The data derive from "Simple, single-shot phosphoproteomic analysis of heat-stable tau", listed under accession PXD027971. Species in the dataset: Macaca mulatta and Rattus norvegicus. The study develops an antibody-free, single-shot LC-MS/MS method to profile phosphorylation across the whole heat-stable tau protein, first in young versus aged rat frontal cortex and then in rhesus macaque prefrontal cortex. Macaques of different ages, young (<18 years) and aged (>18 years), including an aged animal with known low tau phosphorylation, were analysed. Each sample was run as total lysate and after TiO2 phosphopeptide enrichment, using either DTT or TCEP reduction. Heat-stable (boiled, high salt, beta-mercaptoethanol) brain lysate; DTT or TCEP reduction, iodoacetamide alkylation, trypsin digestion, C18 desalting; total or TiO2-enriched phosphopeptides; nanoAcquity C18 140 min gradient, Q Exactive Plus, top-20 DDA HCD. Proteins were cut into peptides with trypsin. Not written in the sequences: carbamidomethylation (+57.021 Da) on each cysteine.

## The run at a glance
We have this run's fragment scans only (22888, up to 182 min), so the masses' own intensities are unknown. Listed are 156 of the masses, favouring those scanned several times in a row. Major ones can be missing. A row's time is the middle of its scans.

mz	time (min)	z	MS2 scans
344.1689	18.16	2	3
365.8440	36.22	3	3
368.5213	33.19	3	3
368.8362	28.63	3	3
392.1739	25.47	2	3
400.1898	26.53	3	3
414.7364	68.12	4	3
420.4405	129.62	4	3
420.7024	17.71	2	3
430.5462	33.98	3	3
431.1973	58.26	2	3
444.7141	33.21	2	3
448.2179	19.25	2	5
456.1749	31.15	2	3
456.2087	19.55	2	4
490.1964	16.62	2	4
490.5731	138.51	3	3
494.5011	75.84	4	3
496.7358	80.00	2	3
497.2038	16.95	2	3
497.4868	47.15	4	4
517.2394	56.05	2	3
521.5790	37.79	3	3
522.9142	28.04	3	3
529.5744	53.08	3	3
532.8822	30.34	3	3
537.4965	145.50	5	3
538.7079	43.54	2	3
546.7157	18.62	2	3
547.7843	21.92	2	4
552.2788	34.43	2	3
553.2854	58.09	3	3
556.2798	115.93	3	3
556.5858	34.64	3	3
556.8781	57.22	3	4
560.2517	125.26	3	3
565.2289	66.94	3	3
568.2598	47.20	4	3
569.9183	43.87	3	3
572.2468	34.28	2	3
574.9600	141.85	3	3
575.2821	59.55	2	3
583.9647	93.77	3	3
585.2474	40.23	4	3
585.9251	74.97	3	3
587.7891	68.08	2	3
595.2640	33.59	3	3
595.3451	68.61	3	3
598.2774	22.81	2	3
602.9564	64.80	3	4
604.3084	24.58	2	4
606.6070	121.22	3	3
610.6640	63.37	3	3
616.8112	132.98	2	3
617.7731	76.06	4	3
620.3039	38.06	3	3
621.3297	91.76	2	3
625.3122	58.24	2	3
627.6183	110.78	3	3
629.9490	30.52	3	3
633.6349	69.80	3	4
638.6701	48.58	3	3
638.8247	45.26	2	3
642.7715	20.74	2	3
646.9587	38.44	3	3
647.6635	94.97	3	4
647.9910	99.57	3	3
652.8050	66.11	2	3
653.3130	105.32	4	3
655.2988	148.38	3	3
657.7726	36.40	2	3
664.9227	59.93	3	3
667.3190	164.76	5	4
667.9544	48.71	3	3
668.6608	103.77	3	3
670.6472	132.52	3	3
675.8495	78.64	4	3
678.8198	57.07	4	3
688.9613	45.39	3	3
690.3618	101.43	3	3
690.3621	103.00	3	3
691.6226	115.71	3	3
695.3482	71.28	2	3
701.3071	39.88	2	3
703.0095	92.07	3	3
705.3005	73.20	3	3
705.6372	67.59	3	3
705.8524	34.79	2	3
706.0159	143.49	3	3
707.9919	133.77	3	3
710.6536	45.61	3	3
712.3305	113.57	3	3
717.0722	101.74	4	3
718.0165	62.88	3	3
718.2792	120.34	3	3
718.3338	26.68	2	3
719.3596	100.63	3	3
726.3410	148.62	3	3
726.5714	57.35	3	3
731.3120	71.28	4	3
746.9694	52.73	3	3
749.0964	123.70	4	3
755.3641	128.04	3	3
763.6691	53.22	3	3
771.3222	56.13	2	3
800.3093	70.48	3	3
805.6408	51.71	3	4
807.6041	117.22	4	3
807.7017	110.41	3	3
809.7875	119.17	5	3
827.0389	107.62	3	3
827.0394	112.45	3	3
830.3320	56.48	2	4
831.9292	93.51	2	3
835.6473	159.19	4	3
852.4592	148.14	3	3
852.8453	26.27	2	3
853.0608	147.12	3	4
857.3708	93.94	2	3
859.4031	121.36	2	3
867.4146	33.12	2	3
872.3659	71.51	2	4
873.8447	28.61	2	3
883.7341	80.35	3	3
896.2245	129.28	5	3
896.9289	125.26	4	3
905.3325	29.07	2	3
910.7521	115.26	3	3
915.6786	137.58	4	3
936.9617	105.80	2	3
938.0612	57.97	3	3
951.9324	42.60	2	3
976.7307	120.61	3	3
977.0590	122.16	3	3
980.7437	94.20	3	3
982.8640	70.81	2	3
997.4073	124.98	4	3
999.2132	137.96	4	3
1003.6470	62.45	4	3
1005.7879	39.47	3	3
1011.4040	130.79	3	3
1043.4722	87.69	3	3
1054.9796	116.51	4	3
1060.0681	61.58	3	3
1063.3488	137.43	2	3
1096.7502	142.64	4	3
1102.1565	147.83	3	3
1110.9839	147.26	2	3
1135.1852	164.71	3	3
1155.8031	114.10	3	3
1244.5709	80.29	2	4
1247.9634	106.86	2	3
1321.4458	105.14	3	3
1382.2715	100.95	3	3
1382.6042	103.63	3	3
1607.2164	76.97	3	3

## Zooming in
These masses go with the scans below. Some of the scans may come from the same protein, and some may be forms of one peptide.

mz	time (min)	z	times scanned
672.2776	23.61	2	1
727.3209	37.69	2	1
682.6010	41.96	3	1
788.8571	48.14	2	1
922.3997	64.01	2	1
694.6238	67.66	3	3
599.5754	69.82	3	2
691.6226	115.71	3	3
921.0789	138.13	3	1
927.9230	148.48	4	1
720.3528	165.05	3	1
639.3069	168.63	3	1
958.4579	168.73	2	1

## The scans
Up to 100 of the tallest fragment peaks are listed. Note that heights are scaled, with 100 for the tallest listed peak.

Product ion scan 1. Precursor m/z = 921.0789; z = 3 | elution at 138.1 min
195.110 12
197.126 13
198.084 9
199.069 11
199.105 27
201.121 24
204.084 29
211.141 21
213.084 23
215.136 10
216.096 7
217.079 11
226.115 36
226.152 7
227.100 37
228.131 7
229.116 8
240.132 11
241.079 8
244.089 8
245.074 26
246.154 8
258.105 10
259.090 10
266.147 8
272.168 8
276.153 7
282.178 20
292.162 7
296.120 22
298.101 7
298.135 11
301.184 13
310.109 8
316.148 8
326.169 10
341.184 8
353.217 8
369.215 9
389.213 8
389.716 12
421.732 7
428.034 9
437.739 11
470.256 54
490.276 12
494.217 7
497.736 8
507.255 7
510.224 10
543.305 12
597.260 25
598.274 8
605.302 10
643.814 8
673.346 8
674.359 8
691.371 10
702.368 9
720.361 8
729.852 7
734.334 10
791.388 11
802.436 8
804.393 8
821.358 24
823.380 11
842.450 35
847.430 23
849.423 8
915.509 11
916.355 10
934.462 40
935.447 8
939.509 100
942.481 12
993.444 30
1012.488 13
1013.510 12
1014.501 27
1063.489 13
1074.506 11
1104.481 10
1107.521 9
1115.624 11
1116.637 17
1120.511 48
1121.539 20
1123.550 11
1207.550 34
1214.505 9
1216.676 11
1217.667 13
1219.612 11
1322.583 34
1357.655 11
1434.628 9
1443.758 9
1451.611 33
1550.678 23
Top hit: KREDS(ph)VSEVTVEDSGESLEDLMAR
Assignment confidence: 50%
Competing matches: KREDSVS(ph)EVTVEDSGESLEDLMAR - 40%; KREDSVSEVT(ph)VEDSGESLEDLMAR - 10%
Ions assigned (top candidate):
246.154	y2
298.135	int. VSE-H2O
316.148	int. VSE
490.276	y4
597.260	b10-H2O++
605.302	y5
734.334	y6
821.358	b14++
847.430	y7
934.462	y8
1012.488	b9-H3PO4
1063.489	y9
1120.511	y10
1207.550	y11
1322.583	y12
1434.628	y13-NH3
1451.611	y13
1550.678	y14

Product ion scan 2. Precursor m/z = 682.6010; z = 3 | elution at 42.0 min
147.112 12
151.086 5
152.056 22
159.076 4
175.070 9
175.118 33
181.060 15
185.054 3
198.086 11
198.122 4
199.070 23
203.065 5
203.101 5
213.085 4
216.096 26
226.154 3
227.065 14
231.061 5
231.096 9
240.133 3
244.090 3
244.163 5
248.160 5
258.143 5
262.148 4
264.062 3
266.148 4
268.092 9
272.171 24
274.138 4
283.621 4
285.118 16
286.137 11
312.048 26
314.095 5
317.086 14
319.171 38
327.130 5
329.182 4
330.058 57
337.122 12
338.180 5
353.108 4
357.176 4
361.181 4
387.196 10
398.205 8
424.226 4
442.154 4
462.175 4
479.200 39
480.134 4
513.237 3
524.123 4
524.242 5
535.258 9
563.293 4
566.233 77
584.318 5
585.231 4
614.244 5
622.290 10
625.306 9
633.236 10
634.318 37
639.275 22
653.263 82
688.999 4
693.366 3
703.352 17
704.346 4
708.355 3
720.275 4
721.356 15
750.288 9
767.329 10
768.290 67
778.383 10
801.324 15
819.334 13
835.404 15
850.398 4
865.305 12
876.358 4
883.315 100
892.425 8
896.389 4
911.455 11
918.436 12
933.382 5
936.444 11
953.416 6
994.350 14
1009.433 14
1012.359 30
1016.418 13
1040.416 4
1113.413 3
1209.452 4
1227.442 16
Top hit: SQS(ph)LHSVGGTEDDSSCGSR
Assignment confidence: 99%
Ions assigned:
151.086	y3-H2O++
159.076	int. GT
175.070	int. SS
175.118	y1
185.054	int. DS-H2O
198.086	b2-H2O
199.070	b2-NH3
203.065	int. DS
216.096	b2
231.061	int. DD
231.096	y4-H2O++
262.148	y2
283.621	y5++
285.118	b3-H3PO4
319.171	y3
338.180	int. LHS
361.181	b7-H3PO4++
398.205	b4-H3PO4
462.175	y4-NH3
479.200	y4
535.258	b5-H3PO4
566.233	y5
622.290	b6-H3PO4
633.236	b5
653.263	y6
721.356	b7-H3PO4
768.290	y7
778.383	b8-H3PO4
801.324	b7-H2O
819.334	b7
835.404	b9-H3PO4
865.305	y8-H2O
876.358	b8
883.315	y8
933.382	b9
936.444	b10-H3PO4
994.350	y9-H2O
1012.359	y9
1016.418	b10-H2O
1113.413	y10
1227.442	y12

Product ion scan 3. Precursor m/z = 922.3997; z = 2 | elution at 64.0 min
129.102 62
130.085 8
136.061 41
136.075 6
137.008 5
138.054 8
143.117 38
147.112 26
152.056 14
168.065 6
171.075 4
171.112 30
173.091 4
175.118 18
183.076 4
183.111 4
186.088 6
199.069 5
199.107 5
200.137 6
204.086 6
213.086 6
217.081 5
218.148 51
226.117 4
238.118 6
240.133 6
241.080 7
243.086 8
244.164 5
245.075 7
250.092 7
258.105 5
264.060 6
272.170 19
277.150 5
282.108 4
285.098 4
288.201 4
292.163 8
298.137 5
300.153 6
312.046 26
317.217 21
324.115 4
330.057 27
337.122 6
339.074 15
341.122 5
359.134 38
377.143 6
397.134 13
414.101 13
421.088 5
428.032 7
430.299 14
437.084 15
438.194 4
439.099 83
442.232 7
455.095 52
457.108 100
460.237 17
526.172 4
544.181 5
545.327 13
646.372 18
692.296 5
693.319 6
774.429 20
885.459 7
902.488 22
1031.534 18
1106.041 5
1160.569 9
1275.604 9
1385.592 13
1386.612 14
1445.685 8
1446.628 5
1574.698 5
Top hit: AVES(ph)TDEEQQTDLVAK isolated at M+1
Assignment confidence: 75%
Competing matches: AVEST(ph)DEEQQTDLVAK isolated at M+1 - 25%
Ions assigned (top candidate):
129.102	y1-H2O
130.085	y1-NH3
143.117	a2
147.112	y1
171.112	b2
200.137	y2-H2O
218.148	y2
300.153	b3
317.217	y3
430.299	y4
545.327	y5
646.372	y6
774.429	y7
885.459	y8-NH3
902.488	y8
1031.534	y9
1160.569	y10
1275.604	y11
1574.698	y14-H3PO4

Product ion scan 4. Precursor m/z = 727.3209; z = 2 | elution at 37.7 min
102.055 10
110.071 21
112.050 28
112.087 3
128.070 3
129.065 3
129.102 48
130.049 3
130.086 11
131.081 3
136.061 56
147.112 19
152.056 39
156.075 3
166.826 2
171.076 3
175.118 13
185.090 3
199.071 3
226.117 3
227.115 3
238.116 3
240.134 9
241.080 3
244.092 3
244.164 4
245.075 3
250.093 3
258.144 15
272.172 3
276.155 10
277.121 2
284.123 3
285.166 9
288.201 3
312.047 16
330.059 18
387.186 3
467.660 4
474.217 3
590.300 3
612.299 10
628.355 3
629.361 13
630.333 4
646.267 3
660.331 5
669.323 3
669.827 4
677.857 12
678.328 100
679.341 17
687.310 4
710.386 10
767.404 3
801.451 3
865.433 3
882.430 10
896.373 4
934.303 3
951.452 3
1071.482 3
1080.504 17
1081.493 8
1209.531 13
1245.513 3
Top hit: AGRPTGGLGDS(ph)EEK
Assignment confidence: 98%
Ions assigned:
102.055	Imm-E
112.087	Imm-R-NH3
129.065	b2
129.102	y1-H2O
130.086	y1-NH3
147.112	y1
258.144	y2-H2O
276.155	y2
285.166	b3
387.186	y3-H2O
474.217	y4-H3PO4
646.267	y6-H3PO4
678.328	precursor-H3PO4++
710.386	b8
767.404	b9
865.433	b10-NH3
882.430	b10
951.452	b11-H3PO4
1071.482	y11-H3PO4
1080.504	b12-H3PO4
1209.531	b13-H3PO4

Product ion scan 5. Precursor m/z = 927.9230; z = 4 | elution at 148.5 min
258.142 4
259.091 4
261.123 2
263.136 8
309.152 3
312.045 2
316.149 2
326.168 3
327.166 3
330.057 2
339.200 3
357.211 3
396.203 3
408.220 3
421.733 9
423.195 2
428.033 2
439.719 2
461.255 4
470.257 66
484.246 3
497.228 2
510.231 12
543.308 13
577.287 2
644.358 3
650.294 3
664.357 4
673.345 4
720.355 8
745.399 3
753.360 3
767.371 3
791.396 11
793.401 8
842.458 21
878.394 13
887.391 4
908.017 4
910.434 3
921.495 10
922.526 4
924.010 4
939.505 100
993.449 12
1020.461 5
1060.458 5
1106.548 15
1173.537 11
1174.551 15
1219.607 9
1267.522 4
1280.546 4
Top hit: none found

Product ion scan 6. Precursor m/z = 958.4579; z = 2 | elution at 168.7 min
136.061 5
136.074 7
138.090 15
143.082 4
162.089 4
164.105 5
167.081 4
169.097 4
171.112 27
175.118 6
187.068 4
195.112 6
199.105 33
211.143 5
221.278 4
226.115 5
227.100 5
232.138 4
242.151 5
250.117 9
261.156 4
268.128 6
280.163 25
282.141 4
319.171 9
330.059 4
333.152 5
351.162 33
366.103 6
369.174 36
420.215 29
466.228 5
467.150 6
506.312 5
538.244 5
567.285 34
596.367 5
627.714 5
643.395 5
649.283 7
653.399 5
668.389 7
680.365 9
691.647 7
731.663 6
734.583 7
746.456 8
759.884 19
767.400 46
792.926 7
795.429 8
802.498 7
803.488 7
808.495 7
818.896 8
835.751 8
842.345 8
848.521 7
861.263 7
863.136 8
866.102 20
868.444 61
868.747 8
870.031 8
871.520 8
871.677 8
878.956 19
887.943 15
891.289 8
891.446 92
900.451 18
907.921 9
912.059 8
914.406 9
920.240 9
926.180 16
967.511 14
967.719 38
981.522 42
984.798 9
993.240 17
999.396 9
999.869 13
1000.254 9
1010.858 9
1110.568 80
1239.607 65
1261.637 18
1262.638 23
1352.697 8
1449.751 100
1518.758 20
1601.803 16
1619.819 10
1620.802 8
Top hit: TPTS(ph)PLEELTSLFTSGR
Assignment confidence: 98%
Ions assigned:
171.112	a2
175.118	y1
199.105	b2
211.143	int. PL
232.138	y2
261.156	int. LF
282.141	b3-H2O
319.171	y3
366.103	int. PTS(ph)
369.174	b4-H3PO4
420.215	y4
466.228	b5-H3PO4
467.150	b4
567.285	y5
680.365	y6
759.884	y14-H3PO4++
767.400	y7
868.444	y8
907.921	y16++
981.522	y9
1110.568	y10
1239.607	y11
1352.697	y12
1449.751	y13
1518.758	y14-H3PO4
1619.819	y15-H3PO4

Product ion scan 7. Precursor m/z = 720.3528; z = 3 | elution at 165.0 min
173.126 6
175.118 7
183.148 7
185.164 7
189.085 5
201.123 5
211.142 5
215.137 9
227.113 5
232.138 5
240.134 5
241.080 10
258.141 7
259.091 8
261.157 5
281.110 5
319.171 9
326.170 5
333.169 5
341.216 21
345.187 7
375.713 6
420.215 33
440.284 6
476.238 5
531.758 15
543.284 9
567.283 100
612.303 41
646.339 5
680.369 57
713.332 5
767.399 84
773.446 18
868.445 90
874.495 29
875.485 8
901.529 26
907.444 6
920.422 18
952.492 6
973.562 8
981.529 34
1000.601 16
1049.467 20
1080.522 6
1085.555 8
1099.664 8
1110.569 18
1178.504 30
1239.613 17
Relative to scan 6, this peptide measures about 243.14 Da heavier. The peaks in common include that scan's y4, y5, y6, y7, y8, y9, y10 and y11.
Top hit: SRTPTS(ph)PLEELTSLFTSGR
Assignment confidence: 98%
Ions assigned:
173.126	int. SL-CO
175.118	y1
183.148	int. PL-CO
189.085	int. TS
201.123	int. SL
211.142	int. PL
215.137	int. LT
227.113	b2-NH3
232.138	y2
241.080	int. EE-H2O
259.091	int. EE
261.157	int. LF
319.171	y3
345.187	b3
420.215	y4
476.238	b9-H3PO4++
543.284	b5
567.283	y5
612.303	b6-H3PO4
680.369	y6
767.399	y7
868.445	y8
920.422	b8
981.529	y9
1049.467	b9
1080.522	b10-H3PO4
1110.569	y10
1178.504	b10
1239.613	y11

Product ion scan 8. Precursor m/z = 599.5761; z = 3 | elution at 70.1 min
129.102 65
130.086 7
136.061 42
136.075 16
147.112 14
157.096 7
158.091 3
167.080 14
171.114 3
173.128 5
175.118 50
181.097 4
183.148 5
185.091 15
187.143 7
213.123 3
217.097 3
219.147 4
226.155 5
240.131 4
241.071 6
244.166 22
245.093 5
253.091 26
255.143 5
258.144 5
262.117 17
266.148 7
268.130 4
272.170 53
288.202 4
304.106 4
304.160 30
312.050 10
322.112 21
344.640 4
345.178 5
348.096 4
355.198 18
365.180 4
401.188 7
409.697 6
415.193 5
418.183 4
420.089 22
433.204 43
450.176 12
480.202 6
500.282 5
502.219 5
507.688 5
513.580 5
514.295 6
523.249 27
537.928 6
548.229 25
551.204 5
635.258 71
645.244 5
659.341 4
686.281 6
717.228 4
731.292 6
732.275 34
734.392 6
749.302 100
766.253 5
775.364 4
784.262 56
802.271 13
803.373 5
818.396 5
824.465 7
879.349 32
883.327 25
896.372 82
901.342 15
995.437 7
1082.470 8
Top hit: DHS(ph)PTPSVFNSDEER
Assignment confidence: 98%
Ions assigned:
157.096	int. PS-CO
158.091	y1-NH3
167.080	int. PS-H2O
175.118	y1
185.091	int. PS
253.091	b2
262.117	int. FN
304.160	y2
322.112	b3-H3PO4
415.193	y3-H2O
420.089	b3
433.204	y3
548.229	y4
635.258	y5
731.292	y6-H2O
732.275	y6-NH3
749.302	y6
784.262	b7-H2O
802.271	b7
803.373	b8-H3PO4
879.349	y7-NH3
883.327	b8-H2O
896.372	y7
901.342	b8
995.437	y8
1082.470	y9

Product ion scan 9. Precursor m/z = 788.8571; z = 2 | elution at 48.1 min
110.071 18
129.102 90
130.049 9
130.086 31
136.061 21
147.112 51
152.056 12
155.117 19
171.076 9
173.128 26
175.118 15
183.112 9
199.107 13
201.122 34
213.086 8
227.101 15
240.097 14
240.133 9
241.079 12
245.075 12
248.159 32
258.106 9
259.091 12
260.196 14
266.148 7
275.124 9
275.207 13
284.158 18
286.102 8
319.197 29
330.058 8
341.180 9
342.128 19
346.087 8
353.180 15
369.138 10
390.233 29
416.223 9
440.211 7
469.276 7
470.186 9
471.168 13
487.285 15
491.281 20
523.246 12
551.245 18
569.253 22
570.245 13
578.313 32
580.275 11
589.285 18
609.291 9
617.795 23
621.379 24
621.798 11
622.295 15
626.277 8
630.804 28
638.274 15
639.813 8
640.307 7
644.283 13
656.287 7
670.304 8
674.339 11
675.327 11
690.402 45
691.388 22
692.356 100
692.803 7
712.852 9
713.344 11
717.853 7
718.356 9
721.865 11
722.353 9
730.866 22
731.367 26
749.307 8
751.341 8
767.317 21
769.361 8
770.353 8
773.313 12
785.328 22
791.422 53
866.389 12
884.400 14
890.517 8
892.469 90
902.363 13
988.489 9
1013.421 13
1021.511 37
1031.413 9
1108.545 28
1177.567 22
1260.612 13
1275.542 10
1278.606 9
Top hit: LSTS(ph)SETVNSTAATK
Assignment confidence: 90%
Competing matches: LSTSS(ph)ETVNSTAATK - 5%
Ions assigned (top candidate):
129.102	y1-H2O
130.086	y1-NH3
147.112	y1
173.128	a2
183.112	b2-H2O
201.122	b2
248.159	y2
284.158	b3-H2O
319.197	y3
390.233	y4
491.281	y5
578.313	y6
589.285	y12-H3PO4++
638.274	y12++
639.813	y13-H3PO4++
674.339	y7-H2O
675.327	y7-NH3
692.356	y7
791.422	y8
892.469	y9
1021.511	y10
1108.545	y11
1177.567	y12-H3PO4
1275.542	y12
1278.606	y13-H3PO4

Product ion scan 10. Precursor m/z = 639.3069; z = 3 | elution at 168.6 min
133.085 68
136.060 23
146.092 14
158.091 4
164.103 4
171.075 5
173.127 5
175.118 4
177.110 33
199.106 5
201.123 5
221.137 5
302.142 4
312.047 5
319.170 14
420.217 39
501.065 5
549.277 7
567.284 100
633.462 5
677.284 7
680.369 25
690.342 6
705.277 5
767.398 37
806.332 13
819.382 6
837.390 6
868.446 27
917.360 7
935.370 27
The same neutral mass as scan 6, in a different charge state and at about the same time. Shared peaks include scan 6's b2, y1, y3, y4, y5, y6, y7 and y8.
Top hit: TPTS(ph)PLEELTSLFTSGR
Assignment confidence: 80%
Competing matches: TPT(ph)SPLEELTSLFTSGR - 10%; T(ph)PTSPLEELTSLFTSGR - 10%
Ions assigned (top candidate):
158.091	y1-NH3
173.127	int. SL-CO
175.118	y1
199.106	b2
201.123	int. SL
302.142	y3-NH3
319.170	y3
420.217	y4
549.277	y5-H2O
567.284	y5
677.284	b6
680.369	y6
705.277	int. PTS(ph)PLE
767.398	y7
806.332	b7
837.390	b8-H3PO4
868.446	y8
917.360	b8-H2O
935.370	b8

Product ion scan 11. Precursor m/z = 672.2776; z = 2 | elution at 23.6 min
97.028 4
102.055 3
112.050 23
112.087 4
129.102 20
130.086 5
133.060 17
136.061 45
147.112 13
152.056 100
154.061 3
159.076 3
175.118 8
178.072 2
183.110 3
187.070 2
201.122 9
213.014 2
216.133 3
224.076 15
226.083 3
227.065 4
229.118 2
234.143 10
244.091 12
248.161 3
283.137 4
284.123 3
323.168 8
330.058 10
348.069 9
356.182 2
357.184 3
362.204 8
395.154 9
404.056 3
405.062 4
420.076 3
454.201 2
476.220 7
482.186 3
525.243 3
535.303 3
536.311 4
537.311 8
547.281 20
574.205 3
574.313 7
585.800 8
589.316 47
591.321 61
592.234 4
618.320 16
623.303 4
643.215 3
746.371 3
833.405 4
Top hit: EVS(ph)DSQAGQNTK
Assignment confidence: 85%
Ions assigned:
102.055	a1
129.102	y1-H2O
130.086	y1-NH3
147.112	y1
201.122	a2
229.118	b2
248.161	y2
362.204	y3
547.281	y5
618.320	y6
746.371	y7
833.405	y8

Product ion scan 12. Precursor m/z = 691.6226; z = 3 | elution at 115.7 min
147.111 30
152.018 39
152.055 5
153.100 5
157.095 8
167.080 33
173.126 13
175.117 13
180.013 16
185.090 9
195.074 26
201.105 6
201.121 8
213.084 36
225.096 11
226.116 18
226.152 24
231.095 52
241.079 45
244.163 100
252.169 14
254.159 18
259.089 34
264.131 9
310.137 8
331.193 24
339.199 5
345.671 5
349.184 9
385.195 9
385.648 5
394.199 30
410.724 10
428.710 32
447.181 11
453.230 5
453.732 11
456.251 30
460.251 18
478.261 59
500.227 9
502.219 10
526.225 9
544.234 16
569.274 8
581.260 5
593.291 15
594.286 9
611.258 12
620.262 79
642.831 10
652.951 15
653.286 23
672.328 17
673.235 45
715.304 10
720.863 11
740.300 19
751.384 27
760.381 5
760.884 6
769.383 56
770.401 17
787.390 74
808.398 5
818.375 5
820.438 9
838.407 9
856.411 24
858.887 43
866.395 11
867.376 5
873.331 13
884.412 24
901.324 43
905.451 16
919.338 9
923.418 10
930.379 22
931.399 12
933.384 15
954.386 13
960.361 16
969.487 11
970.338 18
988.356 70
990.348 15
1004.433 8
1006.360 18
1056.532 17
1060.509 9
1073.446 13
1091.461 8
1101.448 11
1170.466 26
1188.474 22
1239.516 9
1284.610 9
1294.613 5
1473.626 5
Top hit: APS(ph)WRDS(ph)GSLSHLTENR
Assignment confidence: 80%
Ions assigned:
175.117	y1
385.195	y6++
428.710	y7++
502.219	y4-NH3
769.383	y6
838.407	y7-H2O
856.411	y7
919.338	b8-H3PO4
969.487	y8
1006.360	b9-H3PO4
1056.532	y9

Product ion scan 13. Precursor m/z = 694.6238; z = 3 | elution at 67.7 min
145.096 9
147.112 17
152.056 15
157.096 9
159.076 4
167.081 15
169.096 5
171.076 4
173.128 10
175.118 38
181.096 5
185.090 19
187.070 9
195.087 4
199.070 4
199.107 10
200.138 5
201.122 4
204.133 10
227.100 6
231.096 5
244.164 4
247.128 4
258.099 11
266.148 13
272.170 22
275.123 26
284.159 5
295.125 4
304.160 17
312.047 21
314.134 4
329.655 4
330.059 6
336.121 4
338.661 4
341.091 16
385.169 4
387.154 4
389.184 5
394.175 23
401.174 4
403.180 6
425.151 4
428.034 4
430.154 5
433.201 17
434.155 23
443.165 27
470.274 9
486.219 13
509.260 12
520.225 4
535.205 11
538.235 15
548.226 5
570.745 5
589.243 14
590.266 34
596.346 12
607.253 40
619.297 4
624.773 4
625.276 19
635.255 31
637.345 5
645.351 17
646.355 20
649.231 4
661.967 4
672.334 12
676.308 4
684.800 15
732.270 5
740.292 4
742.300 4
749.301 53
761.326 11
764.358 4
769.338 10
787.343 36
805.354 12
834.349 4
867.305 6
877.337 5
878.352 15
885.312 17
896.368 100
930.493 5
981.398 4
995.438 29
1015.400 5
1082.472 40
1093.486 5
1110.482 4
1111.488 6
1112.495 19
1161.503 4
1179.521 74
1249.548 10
Compared with scan 8, the neutral mass is about 285.14 Da heavier. Shared peaks include scan 8's y2, y3, y4, y5, y6, y7, y8 and y9. Shifted by that mass: that scan's b2 to 538.235 (b4 here).
Top hit: ERDHS(ph)PTPSVFNSDEER
Assignment confidence: 90%
Competing matches: ERDHSPT(ph)PSVFNSDEER - 10%
Ions assigned (top candidate):
157.096	int. PS-CO
167.081	int. PS-H2O
175.118	y1
181.096	int. PT-H2O
185.090	int. PS
199.107	int. PT
266.148	int. PSV-H2O
284.159	int. PSV
304.160	y2
401.174	b3
403.180	b7-H3PO4++
433.201	y3
443.165	b7-H2O++
520.225	b4-H2O
535.205	b9-H2O++
538.235	b4
548.226	y4
590.266	y10++
607.253	b5-H3PO4
635.255	y5
661.967	precursor-H3PO4+++
732.270	y6-NH3
749.301	y6
805.354	b7-H3PO4
878.352	y7-H2O
885.312	b7-H2O
896.368	y7
995.438	y8
1082.472	y9
1161.503	y10-H2O
1179.521	y10

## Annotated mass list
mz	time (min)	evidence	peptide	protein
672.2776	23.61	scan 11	EVS(ph)DSQAGQNTK	Hirip3
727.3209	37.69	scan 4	AGRPTGGLGDS(ph)EEK	Hirip3
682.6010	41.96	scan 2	SQS(ph)LHSVGGTEDDSSCGSR	Nyap2
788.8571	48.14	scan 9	LSTS(ph)SETVNSTAATK (site uncertain)	Nyap2
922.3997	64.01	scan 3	AVES(ph)TDEEQQTDLVAK isolated at M+1 (site uncertain)	Hirip3
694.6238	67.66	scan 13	ERDHS(ph)PTPSVFNSDEER (site uncertain)	Pre-mRNA 3'-end-processing factor FIP1 (A0A8J8XYB2)
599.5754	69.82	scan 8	DHS(ph)PTPSVFNSDEER	Pre-mRNA 3'-end-processing factor FIP1 (A0A8J8XYB2)
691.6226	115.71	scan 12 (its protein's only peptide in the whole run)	APS(ph)WRDS(ph)GSLSHLTENR (uncertain)	SYT14, if the peptide is right (rests on one peptide)
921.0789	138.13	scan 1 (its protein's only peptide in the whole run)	KREDS(ph)VSEVTVEDSGESLEDLMAR (site uncertain)	Uba5 (rests on one peptide)
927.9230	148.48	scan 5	no label	-
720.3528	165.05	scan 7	SRTPTS(ph)PLEELTSLFTSGR	Nyap2
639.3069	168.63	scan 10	TPTS(ph)PLEELTSLFTSGR (site uncertain)	Nyap2
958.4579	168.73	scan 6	TPTS(ph)PLEELTSLFTSGR	Nyap2

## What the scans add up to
- Scans 2, 6, 7, 9 and 10: 4 peptides of Neuronal tyrosine-phosphorylated phosphoinositide-3-kinase adaptor 2 (Nyap2, A0A8I5ZK71, Rattus norvegicus). These scans cover residues 118-136, 151-165 and 533-551 of its 749 residues.
- Scans 3, 4 and 11: 3 peptides of HIRA interacting protein 3 (Hirip3, E9PSX7, Rattus norvegicus). These scans cover residues 131-146, 275-288 and 360-371 of its 548 residues.
- Scans 8 and 13: 2 peptides of Pre-mRNA 3'-end-processing factor FIP1 (EGK_15888, A0A8J8XYB2, Macaca mulatta). These scans cover residues 488-504 of its 594 residues.